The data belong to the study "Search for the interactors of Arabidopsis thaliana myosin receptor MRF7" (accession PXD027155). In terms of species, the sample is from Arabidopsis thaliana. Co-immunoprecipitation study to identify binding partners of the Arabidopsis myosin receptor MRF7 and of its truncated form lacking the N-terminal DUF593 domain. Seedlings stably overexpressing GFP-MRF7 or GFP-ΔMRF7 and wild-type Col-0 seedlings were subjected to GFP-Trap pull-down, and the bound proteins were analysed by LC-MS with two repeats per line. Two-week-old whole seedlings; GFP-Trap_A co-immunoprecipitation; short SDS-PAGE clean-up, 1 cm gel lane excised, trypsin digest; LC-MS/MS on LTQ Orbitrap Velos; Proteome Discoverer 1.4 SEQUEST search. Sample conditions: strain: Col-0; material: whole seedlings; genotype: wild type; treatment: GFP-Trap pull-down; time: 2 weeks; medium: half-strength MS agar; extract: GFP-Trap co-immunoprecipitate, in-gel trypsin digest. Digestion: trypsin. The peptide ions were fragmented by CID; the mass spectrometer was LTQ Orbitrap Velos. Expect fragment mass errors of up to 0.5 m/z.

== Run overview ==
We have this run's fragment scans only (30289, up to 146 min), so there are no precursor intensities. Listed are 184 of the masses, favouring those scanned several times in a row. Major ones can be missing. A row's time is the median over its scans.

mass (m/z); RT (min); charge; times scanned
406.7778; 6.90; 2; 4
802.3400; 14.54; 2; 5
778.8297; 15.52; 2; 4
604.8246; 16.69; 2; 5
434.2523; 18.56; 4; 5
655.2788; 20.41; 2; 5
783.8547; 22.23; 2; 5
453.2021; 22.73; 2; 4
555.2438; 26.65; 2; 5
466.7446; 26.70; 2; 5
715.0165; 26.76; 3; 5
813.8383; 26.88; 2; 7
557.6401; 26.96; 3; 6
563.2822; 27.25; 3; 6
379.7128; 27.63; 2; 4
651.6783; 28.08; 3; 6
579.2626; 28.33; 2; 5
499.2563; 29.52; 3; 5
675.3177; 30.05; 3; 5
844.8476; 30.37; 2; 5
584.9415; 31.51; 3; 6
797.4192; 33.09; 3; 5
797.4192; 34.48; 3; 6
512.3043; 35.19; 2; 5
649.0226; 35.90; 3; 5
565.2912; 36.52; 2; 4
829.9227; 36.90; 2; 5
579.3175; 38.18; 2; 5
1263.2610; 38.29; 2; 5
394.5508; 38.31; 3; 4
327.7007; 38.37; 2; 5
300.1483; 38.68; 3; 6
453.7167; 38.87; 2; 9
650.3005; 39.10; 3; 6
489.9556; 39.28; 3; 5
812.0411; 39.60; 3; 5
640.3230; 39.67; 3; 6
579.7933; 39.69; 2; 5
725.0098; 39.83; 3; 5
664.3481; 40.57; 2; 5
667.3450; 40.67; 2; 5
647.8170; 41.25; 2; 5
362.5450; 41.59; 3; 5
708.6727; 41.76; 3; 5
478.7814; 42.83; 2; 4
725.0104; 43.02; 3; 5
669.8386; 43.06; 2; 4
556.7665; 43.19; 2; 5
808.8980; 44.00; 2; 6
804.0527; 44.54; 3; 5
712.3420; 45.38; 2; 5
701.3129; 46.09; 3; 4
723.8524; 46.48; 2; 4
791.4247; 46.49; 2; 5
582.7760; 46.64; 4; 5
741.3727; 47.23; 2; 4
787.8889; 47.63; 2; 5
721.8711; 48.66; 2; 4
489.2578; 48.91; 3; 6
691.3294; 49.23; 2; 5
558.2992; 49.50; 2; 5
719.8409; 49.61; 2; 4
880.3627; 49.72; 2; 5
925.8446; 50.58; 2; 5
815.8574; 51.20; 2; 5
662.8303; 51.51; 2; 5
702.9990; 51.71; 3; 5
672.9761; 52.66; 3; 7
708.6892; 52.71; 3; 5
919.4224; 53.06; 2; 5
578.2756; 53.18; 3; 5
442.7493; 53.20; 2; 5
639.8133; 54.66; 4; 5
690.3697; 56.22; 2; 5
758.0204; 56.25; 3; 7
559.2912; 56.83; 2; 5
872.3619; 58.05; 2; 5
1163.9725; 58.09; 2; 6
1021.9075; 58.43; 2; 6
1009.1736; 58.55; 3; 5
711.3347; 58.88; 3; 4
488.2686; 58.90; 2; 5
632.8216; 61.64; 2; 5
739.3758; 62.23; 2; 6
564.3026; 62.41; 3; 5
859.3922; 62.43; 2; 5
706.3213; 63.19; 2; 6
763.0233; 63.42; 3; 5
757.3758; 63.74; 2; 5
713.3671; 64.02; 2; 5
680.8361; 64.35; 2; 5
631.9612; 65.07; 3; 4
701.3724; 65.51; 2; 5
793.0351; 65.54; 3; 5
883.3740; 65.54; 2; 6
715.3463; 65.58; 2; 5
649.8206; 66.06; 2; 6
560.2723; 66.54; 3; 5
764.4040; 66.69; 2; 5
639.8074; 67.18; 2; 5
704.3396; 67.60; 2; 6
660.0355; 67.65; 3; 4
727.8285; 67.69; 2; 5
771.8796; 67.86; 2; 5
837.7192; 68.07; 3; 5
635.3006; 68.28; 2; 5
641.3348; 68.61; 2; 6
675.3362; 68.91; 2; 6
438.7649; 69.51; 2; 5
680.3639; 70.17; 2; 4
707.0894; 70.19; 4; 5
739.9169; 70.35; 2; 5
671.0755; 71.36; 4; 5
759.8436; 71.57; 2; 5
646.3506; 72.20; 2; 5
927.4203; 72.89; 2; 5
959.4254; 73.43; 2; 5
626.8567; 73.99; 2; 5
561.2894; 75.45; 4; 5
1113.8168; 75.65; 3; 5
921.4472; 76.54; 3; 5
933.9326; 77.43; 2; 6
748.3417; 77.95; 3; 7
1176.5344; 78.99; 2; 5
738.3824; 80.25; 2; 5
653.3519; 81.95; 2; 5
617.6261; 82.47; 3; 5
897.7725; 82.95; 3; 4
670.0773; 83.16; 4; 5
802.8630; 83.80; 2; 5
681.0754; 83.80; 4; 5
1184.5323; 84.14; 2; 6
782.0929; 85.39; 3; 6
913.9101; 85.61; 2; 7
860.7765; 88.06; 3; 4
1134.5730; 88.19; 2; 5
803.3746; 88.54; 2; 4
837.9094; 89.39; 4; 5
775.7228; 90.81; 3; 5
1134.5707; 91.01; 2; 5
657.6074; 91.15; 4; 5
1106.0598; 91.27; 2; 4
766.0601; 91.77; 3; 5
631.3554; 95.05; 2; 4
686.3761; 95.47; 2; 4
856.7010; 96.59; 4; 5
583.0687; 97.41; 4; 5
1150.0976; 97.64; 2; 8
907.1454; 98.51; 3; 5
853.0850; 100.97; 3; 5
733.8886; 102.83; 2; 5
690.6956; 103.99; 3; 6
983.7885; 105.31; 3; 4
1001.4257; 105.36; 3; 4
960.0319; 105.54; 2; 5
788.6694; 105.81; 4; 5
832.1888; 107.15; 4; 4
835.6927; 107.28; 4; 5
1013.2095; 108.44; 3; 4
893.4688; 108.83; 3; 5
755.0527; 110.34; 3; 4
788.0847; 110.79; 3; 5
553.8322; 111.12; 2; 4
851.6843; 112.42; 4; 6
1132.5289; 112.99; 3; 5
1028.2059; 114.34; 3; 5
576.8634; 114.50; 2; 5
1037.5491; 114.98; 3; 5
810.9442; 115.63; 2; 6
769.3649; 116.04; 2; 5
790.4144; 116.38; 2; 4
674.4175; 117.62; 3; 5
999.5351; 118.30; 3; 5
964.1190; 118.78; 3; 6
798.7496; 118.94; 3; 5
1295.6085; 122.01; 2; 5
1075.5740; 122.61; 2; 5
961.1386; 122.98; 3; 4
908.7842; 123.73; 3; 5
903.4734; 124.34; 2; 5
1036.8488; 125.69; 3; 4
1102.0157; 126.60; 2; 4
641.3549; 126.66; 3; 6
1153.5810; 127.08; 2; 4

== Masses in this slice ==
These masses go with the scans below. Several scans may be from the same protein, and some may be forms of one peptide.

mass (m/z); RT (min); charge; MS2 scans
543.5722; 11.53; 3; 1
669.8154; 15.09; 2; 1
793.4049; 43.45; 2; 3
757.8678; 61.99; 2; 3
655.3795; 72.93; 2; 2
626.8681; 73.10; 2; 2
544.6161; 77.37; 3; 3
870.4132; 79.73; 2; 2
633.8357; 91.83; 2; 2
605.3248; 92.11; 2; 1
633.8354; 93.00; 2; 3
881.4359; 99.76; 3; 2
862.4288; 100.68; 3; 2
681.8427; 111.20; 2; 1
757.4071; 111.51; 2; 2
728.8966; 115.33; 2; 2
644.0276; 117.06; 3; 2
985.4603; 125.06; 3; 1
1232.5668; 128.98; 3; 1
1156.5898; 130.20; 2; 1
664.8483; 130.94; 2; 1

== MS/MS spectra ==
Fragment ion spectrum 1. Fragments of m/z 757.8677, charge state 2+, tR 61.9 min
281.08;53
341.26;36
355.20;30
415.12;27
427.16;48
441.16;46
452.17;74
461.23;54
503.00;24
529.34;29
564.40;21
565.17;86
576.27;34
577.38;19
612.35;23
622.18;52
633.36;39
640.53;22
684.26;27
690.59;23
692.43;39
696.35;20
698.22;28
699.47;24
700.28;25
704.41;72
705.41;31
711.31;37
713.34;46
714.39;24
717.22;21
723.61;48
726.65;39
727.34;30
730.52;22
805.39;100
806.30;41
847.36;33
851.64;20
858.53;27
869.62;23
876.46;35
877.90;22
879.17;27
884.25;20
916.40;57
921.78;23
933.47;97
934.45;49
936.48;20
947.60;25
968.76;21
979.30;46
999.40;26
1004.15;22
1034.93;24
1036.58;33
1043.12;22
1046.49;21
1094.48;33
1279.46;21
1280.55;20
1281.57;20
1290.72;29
Proposed sequence: QPDQLQTAD[Carbamidomethyl]GWAK
Confidence: 0.70
Fragment annotation:
  341.26 b3
  452.17 b4-NH3
  461.23 y4
  564.40 b5-H2O
  633.36 y5
  704.41 y6
  705.41 y6 13C
  805.39 y7
  806.30 y7 13C
  933.47 y8
  934.45 y8 13C
  1046.49 y9

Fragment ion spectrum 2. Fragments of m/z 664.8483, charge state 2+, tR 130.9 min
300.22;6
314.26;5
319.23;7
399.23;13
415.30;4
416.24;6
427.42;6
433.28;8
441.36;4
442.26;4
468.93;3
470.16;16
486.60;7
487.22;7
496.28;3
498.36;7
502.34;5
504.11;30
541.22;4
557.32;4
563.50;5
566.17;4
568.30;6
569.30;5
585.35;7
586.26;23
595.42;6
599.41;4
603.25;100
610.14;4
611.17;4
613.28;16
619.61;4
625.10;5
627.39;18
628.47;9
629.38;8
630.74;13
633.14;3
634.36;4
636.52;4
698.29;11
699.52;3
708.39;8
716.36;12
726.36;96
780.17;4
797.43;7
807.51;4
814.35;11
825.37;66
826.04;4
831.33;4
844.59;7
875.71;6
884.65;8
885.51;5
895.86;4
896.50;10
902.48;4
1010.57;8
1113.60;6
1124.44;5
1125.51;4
Proposed sequence: VVDLADIVANNW
Confidence: 0.99
Fragment annotation:
  314.26 b3
  319.23 y2
  399.23 a4
  416.24 y3-NH3
  433.28 y3
  470.16 a5
  487.22 y4-NH3
  498.36 b5
  504.11 y4
  586.26 y5-NH3
  603.25 y5
  613.28 b6
  708.39 b7-H2O
  716.36 y6
  726.36 b7
  797.43 a8
  807.51 b8-H2O
  814.35 y7-NH3
  825.37 b8
  831.33 y7
  896.50 b9
  902.48 y8
  1010.57 b10
  1113.60 y10-NH3

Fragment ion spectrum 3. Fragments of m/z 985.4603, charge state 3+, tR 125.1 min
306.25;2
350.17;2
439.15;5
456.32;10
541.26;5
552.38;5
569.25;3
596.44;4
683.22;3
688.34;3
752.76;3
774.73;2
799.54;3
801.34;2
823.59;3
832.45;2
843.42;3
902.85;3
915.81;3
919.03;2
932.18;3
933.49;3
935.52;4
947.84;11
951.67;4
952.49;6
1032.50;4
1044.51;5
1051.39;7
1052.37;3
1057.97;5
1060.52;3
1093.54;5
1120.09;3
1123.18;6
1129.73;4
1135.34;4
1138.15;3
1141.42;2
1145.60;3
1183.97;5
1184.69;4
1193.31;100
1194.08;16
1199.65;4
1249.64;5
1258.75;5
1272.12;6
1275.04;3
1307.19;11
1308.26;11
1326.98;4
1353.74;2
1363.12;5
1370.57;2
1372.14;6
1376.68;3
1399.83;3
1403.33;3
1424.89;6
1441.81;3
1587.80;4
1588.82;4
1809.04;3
Proposed sequence: NPEDIPWAEAGADYVVESTGVFTDKDK at M+1
Confidence: 0.40
Alternative assignments: N[Deamidated]PEDIPWAEAGADYVVESTGVFTDKDK (0.15)
A deamidated peptide is hard to tell from a heavier isotope of the unmodified one.
Fragment annotation (first sequence):
  456.32 b4
  552.38 b5-NH3
  569.25 b5
  951.67 y18^2
  1193.31 y22^2
  1249.64 y23^2
  1307.19 y24^2
  1424.89 y13
  1587.80 y14
  1588.82 y14 13C

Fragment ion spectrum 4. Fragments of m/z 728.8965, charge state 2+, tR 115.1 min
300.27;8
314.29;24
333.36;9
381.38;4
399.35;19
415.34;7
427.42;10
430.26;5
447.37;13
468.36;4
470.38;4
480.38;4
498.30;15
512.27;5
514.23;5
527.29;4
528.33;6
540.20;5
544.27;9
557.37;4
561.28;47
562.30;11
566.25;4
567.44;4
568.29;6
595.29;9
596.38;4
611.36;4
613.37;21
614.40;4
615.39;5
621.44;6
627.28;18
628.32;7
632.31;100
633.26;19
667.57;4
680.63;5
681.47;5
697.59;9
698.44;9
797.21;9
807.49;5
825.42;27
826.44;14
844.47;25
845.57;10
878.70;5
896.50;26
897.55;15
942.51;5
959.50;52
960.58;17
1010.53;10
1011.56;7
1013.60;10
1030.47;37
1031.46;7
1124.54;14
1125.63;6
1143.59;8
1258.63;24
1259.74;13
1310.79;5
Against scan 2, the neutral mass is about 128.10 Da heavier. The peaks in common include scan 2's b3, b5, b6, b8, b9 and b10. Moved by the same mass: scan 2's y2 to 447.37 (y3 here), y3 to 561.28 (y4 here), y4 to 632.31 (y5 here), y6 to 844.47 (y7 here), y7 to 959.50 (y8 here).
Proposed sequence: VVDLADIVANNWK
Confidence: 0.99
Fragment annotation:
  314.29 b3
  333.36 y2
  399.35 a4
  427.42 b4
  430.26 y3-NH3
  447.37 y3
  470.38 a5
  498.30 b5
  544.27 y4-NH3
  561.28 y4
  562.30 y4 13C
  595.29 b6-H2O
  596.38 b6-H2O 13C
  613.37 b6
  632.31 y5
  633.26 y5 13C
  698.44 a7
  807.49 b8-H2O
  825.42 b8
  826.44 b8 13C
  844.47 y7
  845.57 y7 13C
  896.50 b9
  897.55 b9 13C
  942.51 y8-NH3
  959.50 y8
  960.58 y8 13C
  1010.53 b10
  1011.56 b10 13C
  1013.60 y9-NH3
  1030.47 y9
  1031.46 y9 13C
  1124.54 b11
  1143.59 y10
  1258.63 y11
  1259.74 y11 13C
  1310.79 b12

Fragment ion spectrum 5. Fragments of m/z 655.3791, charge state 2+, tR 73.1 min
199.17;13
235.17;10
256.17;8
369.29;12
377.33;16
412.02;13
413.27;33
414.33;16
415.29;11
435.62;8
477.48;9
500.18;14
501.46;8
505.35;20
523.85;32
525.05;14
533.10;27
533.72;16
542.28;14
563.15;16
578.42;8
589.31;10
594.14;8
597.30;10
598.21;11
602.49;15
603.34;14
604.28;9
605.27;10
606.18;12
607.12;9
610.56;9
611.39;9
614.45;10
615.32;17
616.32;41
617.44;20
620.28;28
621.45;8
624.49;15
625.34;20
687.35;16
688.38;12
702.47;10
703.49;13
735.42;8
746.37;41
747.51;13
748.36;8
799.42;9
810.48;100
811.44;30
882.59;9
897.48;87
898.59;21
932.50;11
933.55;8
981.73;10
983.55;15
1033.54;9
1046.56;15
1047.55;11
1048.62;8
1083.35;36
Proposed sequence: LIE[Carbamidomethyl]SPAPGIISR
Confidence: 0.40
Fragment annotation:
  199.17 a2
  413.27 b3
  500.18 b4
  542.28 y10^2
  597.30 b5
  625.34 y6-NH3
  810.48 y8
  811.44 y8 13C
  897.48 y9
  898.59 y9 13C
  1083.35 y10

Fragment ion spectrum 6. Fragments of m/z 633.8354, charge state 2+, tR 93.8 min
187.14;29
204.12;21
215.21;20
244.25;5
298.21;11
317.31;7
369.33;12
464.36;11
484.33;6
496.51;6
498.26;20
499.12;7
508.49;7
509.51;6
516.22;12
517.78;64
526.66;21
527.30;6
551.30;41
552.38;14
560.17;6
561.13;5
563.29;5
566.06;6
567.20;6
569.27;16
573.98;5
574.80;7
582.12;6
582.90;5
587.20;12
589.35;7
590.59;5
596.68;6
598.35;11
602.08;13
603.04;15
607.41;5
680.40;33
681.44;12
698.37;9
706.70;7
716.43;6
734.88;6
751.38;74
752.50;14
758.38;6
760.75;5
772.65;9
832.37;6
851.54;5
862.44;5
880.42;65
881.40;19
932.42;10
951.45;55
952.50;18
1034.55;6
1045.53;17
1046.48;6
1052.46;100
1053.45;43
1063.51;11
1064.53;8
Proposed sequence: no peptide assigned

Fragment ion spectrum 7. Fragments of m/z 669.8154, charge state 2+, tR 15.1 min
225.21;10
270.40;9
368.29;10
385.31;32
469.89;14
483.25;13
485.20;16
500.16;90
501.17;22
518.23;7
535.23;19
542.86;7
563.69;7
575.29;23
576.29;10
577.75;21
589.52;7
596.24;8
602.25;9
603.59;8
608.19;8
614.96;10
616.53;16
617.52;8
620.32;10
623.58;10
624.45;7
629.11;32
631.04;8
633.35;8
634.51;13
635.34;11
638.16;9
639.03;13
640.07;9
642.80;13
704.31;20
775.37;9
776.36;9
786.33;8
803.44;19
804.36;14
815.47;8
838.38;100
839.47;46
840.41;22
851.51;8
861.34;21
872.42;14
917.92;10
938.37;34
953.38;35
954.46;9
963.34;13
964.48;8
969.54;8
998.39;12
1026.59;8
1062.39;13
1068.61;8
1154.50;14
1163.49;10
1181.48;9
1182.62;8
Proposed sequence: AISESM[Oxidation]EGSGAGVK
Confidence: 0.95
Fragment annotation:
  469.89 y10^2
  500.16 y6-H2O
  501.17 y6-H2O 13C
  518.23 y6
  575.29 y7
  576.29 y7 13C
  577.75 y12^2
  634.51 y13^2
  704.31 y8
  803.44 b8-H2O
  851.51 y9
  938.37 y10
  1154.50 y12

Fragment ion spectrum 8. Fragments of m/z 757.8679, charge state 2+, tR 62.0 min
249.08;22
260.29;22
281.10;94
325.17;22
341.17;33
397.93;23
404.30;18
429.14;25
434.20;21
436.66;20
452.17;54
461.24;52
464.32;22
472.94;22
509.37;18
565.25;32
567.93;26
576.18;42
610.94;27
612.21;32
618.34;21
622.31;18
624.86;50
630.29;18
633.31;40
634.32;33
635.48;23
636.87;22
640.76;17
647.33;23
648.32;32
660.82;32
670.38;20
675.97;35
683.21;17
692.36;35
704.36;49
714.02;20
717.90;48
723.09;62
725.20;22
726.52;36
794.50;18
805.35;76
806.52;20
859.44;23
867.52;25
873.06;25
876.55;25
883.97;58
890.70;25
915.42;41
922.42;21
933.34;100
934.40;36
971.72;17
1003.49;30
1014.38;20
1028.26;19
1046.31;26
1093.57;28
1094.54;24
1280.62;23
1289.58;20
Proposed sequence: QPDQLQTAD[Carbamidomethyl]GWAK
Confidence: 0.65
Fragment annotation:
  341.17 b3
  404.30 y3
  452.17 b4-NH3
  461.24 y4
  565.25 b5-NH3
  633.31 y5
  692.36 b6-H2O
  704.36 y6
  805.35 y7
  806.52 y7 13C
  933.34 y8
  934.40 y8 13C
  1093.57 b10-H2O
  1094.54 b10-H2O 13C
  1280.62 b11-NH3
  1289.58 y11

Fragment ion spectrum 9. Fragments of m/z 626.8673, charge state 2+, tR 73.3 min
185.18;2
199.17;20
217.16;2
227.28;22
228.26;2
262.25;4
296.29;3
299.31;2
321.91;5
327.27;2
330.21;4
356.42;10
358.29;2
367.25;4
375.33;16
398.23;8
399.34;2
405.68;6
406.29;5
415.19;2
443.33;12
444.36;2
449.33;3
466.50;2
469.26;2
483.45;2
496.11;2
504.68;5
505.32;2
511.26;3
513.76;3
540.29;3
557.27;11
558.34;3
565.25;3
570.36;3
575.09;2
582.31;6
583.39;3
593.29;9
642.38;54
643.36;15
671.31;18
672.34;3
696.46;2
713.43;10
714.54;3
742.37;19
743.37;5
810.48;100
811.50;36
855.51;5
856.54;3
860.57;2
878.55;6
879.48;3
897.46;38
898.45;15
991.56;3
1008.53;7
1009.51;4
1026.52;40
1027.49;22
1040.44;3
Proposed sequence: LIESPAPGIISR
Confidence: 0.99
Fragment annotation:
  199.17 a2
  227.28 b2
  262.25 y2
  321.91 y6^2
  356.42 b3
  358.29 y3-NH3
  375.33 y3
  443.33 b4
  444.36 b4 13C
  449.33 y9^2
  513.76 y10^2
  540.29 b5
  570.36 y11^2
  593.29 b6-H2O
  642.38 y6
  643.36 y6 13C
  696.46 y7-NH3
  713.43 y7
  714.54 y7 13C
  810.48 y8
  811.50 y8 13C
  860.57 b9-H2O
  878.55 b9
  897.46 y9
  898.45 y9 13C
  991.56 b10
  1008.53 y10-H2O
  1026.52 y10
  1027.49 y10 13C

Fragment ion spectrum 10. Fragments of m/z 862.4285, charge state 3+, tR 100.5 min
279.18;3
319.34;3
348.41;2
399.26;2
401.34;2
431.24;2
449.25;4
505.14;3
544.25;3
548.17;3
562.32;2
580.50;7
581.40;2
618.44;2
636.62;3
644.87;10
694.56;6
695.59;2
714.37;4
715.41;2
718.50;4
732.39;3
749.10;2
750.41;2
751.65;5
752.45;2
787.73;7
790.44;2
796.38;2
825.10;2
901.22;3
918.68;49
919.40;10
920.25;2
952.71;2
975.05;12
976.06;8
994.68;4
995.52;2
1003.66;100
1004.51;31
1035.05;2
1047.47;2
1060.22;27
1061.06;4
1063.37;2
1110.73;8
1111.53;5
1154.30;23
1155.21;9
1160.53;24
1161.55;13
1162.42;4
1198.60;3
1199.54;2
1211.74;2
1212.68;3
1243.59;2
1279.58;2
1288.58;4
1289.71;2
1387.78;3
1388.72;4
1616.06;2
Proposed sequence: YDSTLGIFDADVKPSGETAISVDGK
Confidence: 0.99
Fragment annotation:
  279.18 b2
  505.14 y5
  644.87 y13^2
  694.56 y14^2
  732.39 b7-H2O
  750.41 b7
  790.44 y8
  918.68 y18^2
  919.40 y9
  920.25 y9 13C
  975.05 y19^2
  1003.66 y20^2
  1060.22 y21^2
  1110.73 y22^2
  1154.30 y23^2
  1160.53 y12
  1161.55 y12 13C
  1198.60 b11
  1199.54 b11 13C
  1288.58 y13
  1289.71 y13 13C
  1387.78 y14
  1388.72 y14 13C

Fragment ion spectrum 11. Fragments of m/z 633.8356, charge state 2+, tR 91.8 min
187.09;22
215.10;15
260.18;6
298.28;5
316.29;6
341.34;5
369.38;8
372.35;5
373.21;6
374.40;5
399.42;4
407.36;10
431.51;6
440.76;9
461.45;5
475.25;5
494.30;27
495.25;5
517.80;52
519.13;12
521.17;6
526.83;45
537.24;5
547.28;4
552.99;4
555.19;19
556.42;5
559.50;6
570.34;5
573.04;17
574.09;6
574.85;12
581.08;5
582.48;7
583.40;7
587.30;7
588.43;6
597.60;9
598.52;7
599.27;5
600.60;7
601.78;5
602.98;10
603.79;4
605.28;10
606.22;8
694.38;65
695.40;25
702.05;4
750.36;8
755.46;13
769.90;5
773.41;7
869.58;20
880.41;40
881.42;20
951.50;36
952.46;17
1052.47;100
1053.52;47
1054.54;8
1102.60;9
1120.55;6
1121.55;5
Proposed sequence: TLTAE[Carbamidomethyl]AESFLK
Confidence: 0.90
Fragment annotation:
  187.09 a2
  215.10 b2
  260.18 y2
  298.28 b3-H2O
  316.29 b3
  407.36 y3
  440.76 y7^2
  494.30 y4
  495.25 y4 13C
  517.80 y9-H2O^2
  526.83 y9^2
  555.19 b5-H2O
  583.40 y10^2
  605.28 y5-H2O
  694.38 y6
  695.40 y6 13C
  755.46 b7-H2O
  773.41 b7
  880.41 y7
  881.42 y7 13C
  951.50 y8
  952.46 y8 13C
  1052.47 y9
  1053.52 y9 13C
  1102.60 b10-H2O
  1120.55 b10
  1121.55 b10 13C

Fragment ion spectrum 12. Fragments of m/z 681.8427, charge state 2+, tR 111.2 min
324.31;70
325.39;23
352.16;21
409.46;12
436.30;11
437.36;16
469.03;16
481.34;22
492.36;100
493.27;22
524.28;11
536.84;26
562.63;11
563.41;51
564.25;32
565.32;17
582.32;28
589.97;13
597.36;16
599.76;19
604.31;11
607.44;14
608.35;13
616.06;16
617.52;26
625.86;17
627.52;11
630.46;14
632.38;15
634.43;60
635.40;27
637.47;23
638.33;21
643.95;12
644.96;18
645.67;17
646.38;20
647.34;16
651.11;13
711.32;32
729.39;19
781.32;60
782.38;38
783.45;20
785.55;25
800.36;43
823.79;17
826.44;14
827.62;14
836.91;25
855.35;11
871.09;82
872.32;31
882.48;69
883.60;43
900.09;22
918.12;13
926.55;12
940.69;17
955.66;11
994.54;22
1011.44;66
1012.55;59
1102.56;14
Proposed sequence: [Carbamidomethyl]-FFETFAAPFTK
Confidence: 0.55
Fragment annotation:
  324.31 a2
  352.16 b2
  481.34 b3
  492.36 y4
  493.27 y4 13C
  563.41 y5
  582.32 b4
  634.43 y6
  635.40 y6 13C
  711.32 b5-H2O
  729.39 b5
  781.32 y7
  782.38 y7 13C
  800.36 b6
  882.48 y8
  883.60 y8 13C
  994.54 y9-NH3
  1011.44 y9

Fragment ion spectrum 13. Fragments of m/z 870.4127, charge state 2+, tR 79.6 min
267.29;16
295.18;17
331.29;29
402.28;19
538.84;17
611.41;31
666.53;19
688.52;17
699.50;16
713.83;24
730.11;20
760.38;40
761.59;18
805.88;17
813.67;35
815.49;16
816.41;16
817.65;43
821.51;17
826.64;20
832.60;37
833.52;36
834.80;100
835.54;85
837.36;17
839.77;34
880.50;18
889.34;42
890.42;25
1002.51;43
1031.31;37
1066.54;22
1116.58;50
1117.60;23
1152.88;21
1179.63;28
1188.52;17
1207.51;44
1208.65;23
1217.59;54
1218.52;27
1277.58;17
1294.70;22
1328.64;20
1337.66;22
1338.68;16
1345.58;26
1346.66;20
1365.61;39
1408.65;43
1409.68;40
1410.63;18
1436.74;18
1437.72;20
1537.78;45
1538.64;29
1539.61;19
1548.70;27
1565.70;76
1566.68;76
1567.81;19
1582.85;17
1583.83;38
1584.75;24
Proposed sequence: FFVQ[Deamidated]TNLEENDAPSK
Confidence: 0.70
Alternative assignments: FFVQTN[Deamidated]LEENDAPSK (0.25)
Too few site-determining ions to place the modification firmly.
Fragment annotation (first sequence):
  267.29 a2
  295.18 b2
  331.29 y3
  402.28 y4
  760.38 y7
  889.34 y8
  890.42 y8 13C
  1002.51 y9
  1116.58 y10
  1117.60 y10 13C
  1217.59 y11
  1218.52 y11 13C
  1328.64 y12-H2O
  1346.66 y12

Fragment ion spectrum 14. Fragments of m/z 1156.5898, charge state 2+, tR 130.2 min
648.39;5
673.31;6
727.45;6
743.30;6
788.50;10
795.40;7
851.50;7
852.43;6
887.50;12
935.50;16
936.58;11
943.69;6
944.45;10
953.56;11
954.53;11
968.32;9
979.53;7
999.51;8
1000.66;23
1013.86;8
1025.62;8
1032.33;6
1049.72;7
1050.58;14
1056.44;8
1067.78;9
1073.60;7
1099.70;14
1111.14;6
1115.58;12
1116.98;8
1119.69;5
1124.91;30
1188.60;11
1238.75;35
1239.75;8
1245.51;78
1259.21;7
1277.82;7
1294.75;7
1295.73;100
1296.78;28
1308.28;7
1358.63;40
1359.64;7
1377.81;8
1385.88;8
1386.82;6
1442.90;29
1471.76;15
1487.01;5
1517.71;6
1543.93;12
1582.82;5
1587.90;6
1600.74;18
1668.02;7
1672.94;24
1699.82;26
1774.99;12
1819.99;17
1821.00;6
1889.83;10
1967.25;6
Proposed sequence: NTVAQVVEILGDEYTAADYLK
Confidence: 0.99
Fragment annotation:
  727.45 y13-H2O^2
  944.45 y8
  954.53 b9
  999.51 y18^2
  1050.58 b10-NH3
  1056.44 y9-NH3
  1073.60 y9
  1099.70 y20^2
  1188.60 y10
  1245.51 y11
  1358.63 y12
  1359.64 y12 13C
  1471.76 y13
  1582.82 y14-H2O
  1600.74 y14
  1699.82 y15
  1774.99 b17
  1889.83 b18

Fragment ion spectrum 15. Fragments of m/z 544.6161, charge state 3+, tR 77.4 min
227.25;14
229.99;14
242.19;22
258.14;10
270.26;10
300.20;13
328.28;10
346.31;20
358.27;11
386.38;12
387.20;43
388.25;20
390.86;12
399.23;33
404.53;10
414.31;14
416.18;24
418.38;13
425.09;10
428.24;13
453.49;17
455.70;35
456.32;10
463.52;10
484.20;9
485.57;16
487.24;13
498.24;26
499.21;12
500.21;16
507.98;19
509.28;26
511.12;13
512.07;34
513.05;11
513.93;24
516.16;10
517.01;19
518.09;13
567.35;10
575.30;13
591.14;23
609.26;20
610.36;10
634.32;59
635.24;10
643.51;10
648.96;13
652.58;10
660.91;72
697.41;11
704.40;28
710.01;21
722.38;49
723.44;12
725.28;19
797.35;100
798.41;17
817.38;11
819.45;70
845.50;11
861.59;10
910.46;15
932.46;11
Proposed sequence: EQHTLIIYD[Carbamidomethyl]DLSK
Confidence: 0.35
Alternative assignments: EQHTLIIYDD[Carbamidomethyl]LSK (0.35)
Too few site-determining ions to place the modification firmly.
Fragment annotation (first sequence):
  258.14 b2
  399.23 y6^2
  418.38 b7^2
  455.70 y7^2
  512.07 y8^2
  609.26 b5
  610.36 b5 13C
  634.32 y5
  635.24 y5 13C
  643.51 b10^2
  722.38 b6
  723.44 b6 13C
  797.35 y6
  798.41 y6 13C
  910.46 y7

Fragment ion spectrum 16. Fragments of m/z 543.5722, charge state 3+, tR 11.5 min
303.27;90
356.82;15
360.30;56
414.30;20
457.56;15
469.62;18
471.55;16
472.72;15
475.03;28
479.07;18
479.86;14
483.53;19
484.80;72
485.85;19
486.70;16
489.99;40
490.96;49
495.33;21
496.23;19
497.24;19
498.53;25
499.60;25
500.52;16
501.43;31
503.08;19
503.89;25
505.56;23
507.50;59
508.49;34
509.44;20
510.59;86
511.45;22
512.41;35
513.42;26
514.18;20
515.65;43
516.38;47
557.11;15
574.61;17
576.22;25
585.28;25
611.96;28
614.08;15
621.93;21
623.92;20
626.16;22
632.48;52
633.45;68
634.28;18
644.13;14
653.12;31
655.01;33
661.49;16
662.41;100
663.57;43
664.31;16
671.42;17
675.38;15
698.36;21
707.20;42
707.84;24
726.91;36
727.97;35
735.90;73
Proposed sequence: GTM[Oxidation]TTTHSYTGD[Carbamidomethyl]QR
Confidence: 0.65
Alternative assignments: GTM[Oxidation]TTTH[Carbamidomethyl]SYTGDQR (0.05)
Too few site-determining ions to place the modification firmly.
Fragment annotation (first sequence):
  303.27 y2
  611.96 y10^2
  633.45 y5
  634.28 y5 13C
  662.41 y11^2
  735.90 y12^2

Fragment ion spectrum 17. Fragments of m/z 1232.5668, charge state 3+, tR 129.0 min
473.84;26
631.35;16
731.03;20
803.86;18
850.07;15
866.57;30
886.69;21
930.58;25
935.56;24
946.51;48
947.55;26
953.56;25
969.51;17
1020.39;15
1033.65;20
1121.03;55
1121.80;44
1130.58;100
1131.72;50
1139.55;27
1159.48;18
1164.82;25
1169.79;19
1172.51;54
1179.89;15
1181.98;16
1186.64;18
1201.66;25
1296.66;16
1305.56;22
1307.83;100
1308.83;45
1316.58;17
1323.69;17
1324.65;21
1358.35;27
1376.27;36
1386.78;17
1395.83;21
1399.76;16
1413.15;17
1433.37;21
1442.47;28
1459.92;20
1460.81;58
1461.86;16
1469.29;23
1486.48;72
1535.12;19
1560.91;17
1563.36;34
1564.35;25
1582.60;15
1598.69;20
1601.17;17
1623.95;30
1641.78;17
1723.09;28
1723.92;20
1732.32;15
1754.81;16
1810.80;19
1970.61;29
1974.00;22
Proposed sequence: SVYFDLEDLGNTTGQW[Dioxidation]DVYGSDAPSPYNPLQSK
Confidence: 0.35
Fragment annotation:
  473.84 y8^2
  731.03 y14^2
  946.51 y8
  947.55 y8 13C
  969.51 b8
  1033.65 y9
  1121.03 y20^2
  1130.58 y10
  1131.72 y10 13C
  1139.55 b10
  1201.66 y11
  1307.83 y24^2
  1316.58 y12
  1386.78 y13-NH3
  1460.81 y14
  1461.86 y14 13C
  1486.48 y27^2
  1623.95 y15
  1723.09 y16 or b31-H2O^2
  1974.00 b17

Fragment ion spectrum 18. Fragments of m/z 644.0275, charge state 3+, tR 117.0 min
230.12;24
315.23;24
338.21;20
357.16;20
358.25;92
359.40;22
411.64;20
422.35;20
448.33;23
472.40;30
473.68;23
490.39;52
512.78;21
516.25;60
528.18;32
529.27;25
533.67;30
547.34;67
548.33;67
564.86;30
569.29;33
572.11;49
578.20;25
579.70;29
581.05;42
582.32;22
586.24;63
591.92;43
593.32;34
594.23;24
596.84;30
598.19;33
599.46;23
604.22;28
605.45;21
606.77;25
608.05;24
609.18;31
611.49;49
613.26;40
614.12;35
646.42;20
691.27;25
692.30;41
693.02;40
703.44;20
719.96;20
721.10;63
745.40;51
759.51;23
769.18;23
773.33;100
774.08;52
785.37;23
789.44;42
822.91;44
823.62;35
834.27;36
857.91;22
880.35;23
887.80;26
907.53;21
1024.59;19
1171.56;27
Proposed sequence: GVEVGLAH[Carbamidomethyl]GFFLVGPFVK
Confidence: 0.70
Fragment annotation:
  490.39 y4
  512.78 b10^2
  516.25 y14^3
  547.34 y5
  586.24 b11^2
  646.42 y6
  692.30 b13^2
  721.10 b14^2
  745.40 y13^2
  759.51 y7
  773.33 y14^2
  822.91 y15^2
  887.80 y16^2
  1024.59 b10
  1171.56 b11

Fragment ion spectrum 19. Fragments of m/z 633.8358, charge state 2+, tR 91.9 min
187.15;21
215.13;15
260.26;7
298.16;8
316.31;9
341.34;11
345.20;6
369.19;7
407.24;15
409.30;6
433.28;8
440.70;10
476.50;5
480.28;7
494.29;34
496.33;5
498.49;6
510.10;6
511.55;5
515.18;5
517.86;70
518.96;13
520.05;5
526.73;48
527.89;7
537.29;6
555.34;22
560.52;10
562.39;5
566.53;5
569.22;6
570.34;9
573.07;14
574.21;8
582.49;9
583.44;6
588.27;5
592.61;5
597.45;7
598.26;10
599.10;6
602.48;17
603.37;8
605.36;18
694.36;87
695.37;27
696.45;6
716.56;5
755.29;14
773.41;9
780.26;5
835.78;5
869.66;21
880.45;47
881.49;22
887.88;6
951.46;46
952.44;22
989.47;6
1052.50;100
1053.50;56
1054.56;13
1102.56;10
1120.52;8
The same precursor as scan 11 and at about the same time. Shared peaks include scan 11's y3, y4, y6, y7, y7^2, y8, y9 and y9^2.
Proposed sequence: TLTAE[Carbamidomethyl]AESFLK
Confidence: 0.90
Fragment annotation:
  187.15 a2
  215.13 b2
  260.26 y2
  298.16 b3-H2O
  316.31 b3
  369.19 b4-H2O
  407.24 y3
  440.70 y7^2
  494.29 y4
  517.86 y9-H2O^2
  526.73 y9^2
  555.34 b5-H2O
  605.36 y5-H2O
  694.36 y6
  695.37 y6 13C
  755.29 b7-H2O
  773.41 b7
  880.45 y7
  881.49 y7 13C
  951.46 y8
  952.44 y8 13C
  989.47 b9-H2O
  1052.50 y9
  1053.50 y9 13C
  1102.56 b10-H2O
  1120.52 b10

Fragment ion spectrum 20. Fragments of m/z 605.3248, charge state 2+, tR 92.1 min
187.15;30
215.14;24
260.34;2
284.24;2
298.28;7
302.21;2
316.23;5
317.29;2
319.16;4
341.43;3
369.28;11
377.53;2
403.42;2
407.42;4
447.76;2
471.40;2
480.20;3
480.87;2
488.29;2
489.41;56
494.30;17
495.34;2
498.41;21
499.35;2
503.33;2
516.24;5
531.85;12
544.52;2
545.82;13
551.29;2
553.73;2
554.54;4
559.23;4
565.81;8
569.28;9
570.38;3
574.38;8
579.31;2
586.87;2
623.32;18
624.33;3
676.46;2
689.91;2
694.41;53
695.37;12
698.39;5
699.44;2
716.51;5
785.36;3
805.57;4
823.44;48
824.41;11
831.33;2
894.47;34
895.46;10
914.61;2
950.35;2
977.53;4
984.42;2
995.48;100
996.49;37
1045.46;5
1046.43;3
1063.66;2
Relative to scan 11, the neutral mass is about 57.02 Da lighter. Shared peaks include scan 11's b2, b3, y2, y3, y4 and y6. Shifted by that mass: that scan's b10 to 1063.66, y7 to 823.44, y8 to 894.47, y9 to 995.48.
Proposed sequence: TLTAEAESFLK
Confidence: 0.99
Fragment annotation:
  187.15 a2
  215.14 b2
  260.34 y2
  298.28 b3-H2O
  316.23 b3
  369.28 b4-H2O
  407.42 y3
  489.41 y9-H2O^2
  494.30 y4
  495.34 y4 13C
  498.41 y9^2 or b5-H2O
  516.24 b5
  545.82 y10-H2O^2
  569.28 b6-H2O
  570.38 b6-H2O 13C
  623.32 y5
  624.33 y5 13C
  676.46 y6-H2O
  694.41 y6
  695.37 y6 13C
  698.39 b7-H2O
  699.44 b7-H2O 13C
  785.36 b8-H2O
  823.44 y7
  824.41 y7 13C
  894.47 y8
  895.46 y8 13C
  977.53 y9-H2O
  995.48 y9
  996.49 y9 13C
  1045.46 b10-H2O
  1046.43 b10-H2O 13C
  1063.66 b10

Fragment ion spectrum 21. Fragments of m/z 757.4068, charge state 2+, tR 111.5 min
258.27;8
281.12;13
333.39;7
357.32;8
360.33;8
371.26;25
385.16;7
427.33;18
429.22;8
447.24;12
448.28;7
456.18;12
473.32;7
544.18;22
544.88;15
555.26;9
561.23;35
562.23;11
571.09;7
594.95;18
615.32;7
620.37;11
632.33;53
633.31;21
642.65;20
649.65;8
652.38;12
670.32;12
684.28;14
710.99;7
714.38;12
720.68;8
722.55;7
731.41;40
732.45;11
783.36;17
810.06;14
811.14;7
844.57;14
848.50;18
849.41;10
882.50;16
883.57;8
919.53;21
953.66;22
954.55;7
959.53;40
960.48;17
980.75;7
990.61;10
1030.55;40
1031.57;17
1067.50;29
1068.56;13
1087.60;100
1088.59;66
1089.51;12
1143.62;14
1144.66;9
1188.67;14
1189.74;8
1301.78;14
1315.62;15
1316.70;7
Relative to scan 4, the neutral mass is about 57.02 Da heavier. The peaks in common include that scan's y2, y3, y4, y5, y7, y8, y9 and y10. Moved by the same mass: that scan's b3 to 371.26, b5 to 555.26, b6 to 670.32, b8 to 882.50, b9 to 953.66.
Proposed sequence: VVD[Carbamidomethyl]LADIVANNWK
Confidence: 0.75
Alternative assignments: [Carbamidomethyl]-VVDLADIVANNWK (0.15)
Too few site-determining ions to place the modification firmly.
Fragment annotation (first sequence):
  333.39 y2
  371.26 b3
  429.22 y3-H2O
  447.24 y3
  544.18 y4-NH3
  555.26 b5
  561.23 y4
  562.23 y4 13C
  615.32 y5-NH3
  632.33 y5
  633.31 y5 13C
  652.38 b6-H2O
  670.32 b6
  714.38 y6-NH3
  731.41 y6
  732.45 y6 13C
  783.36 b7
  844.57 y7
  882.50 b8
  883.57 b8 13C
  953.66 b9
  954.55 b9 13C
  959.53 y8
  960.48 y8 13C
  1030.55 y9
  1031.57 y9 13C
  1067.50 b10
  1068.56 b10 13C
  1143.62 y10
  1144.66 y10 13C
  1315.62 y11
  1316.70 y11 13C

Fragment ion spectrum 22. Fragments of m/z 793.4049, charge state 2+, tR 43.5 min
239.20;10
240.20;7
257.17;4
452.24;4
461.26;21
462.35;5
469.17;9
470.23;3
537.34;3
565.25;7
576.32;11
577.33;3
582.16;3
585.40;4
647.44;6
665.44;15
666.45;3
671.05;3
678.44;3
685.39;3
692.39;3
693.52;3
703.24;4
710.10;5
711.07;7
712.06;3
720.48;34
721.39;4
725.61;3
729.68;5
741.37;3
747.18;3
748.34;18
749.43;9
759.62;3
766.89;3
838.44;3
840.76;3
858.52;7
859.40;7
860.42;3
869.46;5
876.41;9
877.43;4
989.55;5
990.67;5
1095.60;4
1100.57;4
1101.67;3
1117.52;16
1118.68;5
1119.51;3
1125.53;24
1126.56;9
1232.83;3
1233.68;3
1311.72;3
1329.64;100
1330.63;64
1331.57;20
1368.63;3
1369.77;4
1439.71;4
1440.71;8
Proposed sequence: KQPDQLQTADGWAK
Confidence: 0.99
Fragment annotation:
  239.20 b2-H2O
  257.17 b2
  452.24 b4-NH3
  461.26 y4
  462.35 y4 13C
  469.17 b4
  470.23 b4 13C
  576.32 y5
  577.33 y5 13C
  647.44 y6
  665.44 y12^2
  692.39 b6-H2O
  720.48 b13^2 or y13-H2O^2
  748.34 y7
  749.43 y7 13C
  838.44 b7
  876.41 y8
  877.43 y8 13C
  989.55 y9
  1100.57 y10-NH3
  1101.67 y10-NH3 13C
  1117.52 y10
  1118.68 y10 13C
  1125.53 b10
  1126.56 b10 13C
  1311.72 y12-H2O
  1329.64 y12
  1330.63 y12 13C
  1368.63 b12
  1440.71 y13-NH3

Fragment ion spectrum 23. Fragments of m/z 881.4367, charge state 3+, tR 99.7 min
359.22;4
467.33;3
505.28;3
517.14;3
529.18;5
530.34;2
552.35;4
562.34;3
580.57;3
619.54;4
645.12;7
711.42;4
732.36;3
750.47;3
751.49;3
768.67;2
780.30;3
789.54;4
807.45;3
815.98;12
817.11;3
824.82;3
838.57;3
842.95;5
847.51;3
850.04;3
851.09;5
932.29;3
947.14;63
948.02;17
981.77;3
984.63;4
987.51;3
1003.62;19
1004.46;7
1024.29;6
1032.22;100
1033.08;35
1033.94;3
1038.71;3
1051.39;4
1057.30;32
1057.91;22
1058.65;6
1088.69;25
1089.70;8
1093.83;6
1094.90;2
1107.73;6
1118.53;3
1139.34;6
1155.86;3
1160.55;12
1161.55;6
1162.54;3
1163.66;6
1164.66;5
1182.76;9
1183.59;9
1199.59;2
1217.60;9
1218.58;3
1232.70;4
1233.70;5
Proposed sequence: unknown

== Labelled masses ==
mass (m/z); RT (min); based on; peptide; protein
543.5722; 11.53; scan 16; GTM[Oxidation]TTTHSYTGD[Carbamidomethyl]QR (uncertain); GAPA1 (or a close relative), if the peptide is right
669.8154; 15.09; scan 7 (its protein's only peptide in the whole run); AISESM[Oxidation]EGSGAGVK; ERDJ2A (rests on one peptide)
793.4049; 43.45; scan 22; KQPDQLQTADGWAK; PSAL
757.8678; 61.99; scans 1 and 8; QPDQLQTAD[Carbamidomethyl]GWAK (uncertain); PSAL, if the peptide is right
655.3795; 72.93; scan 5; LIE[Carbamidomethyl]SPAPGIISR (only a guess); atpA, if the peptide is right
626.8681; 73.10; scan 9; LIESPAPGIISR; atpA
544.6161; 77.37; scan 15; EQHTLIIYD[Carbamidomethyl]DLSK (only a guess); atpA, if the peptide is right
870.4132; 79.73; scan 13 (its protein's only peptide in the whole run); FFVQ[Deamidated]TNLEENDAPSK (site uncertain); CGR2 (rests on one peptide)
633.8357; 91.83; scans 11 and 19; TLTAE[Carbamidomethyl]AESFLK; atpA
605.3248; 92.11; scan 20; TLTAEAESFLK; atpA
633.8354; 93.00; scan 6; no label; -
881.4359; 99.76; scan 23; no label; -
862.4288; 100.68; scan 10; YDSTLGIFDADVKPSGETAISVDGK; GAPA1
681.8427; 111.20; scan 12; [Carbamidomethyl]-FFETFAAPFTK (uncertain); PSAH1 (or a close relative), if the peptide is right
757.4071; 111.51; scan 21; VVD[Carbamidomethyl]LADIVANNWK (site uncertain); GAPA1 (or a close relative)
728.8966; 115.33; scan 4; VVDLADIVANNWK; GAPA1 (or a close relative)
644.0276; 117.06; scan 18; GVEVGLAH[Carbamidomethyl]GFFLVGPFVK (uncertain); PSAL, if the peptide is right
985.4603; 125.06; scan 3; NPEDIPWAEAGADYVVESTGVFTDKDK at M+1 (only a guess); GAPC1, if the peptide is right
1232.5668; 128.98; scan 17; SVYFDLEDLGNTTGQW[Dioxidation]DVYGSDAPSPYNPLQSK (only a guess); PSAH1 (or a close relative), if the peptide is right
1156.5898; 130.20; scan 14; NTVAQVVEILGDEYTAADYLK; At1g29660
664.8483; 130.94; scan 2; VVDLADIVANNW; GAPA1 (or a close relative)

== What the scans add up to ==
- Scans 2, 4, 10 and 21: 3 peptides of Glyceraldehyde-3-phosphate dehydrogenase GAPA1, chloroplastic (GAPA1, P25856). These scans cover residues 108-132 and 384-396 of its 396 residues. 2 of the peptides could also come from a close relative. Scan 16 may belong here too.
- Scans 9, 11, 19 and 20: 2 peptides of ATP synthase subunit alpha, chloroplastic (atpA, P56757). These scans cover residues 129-140 and 481-491 of its 507 residues. Scans 5 and 15 may belong here too.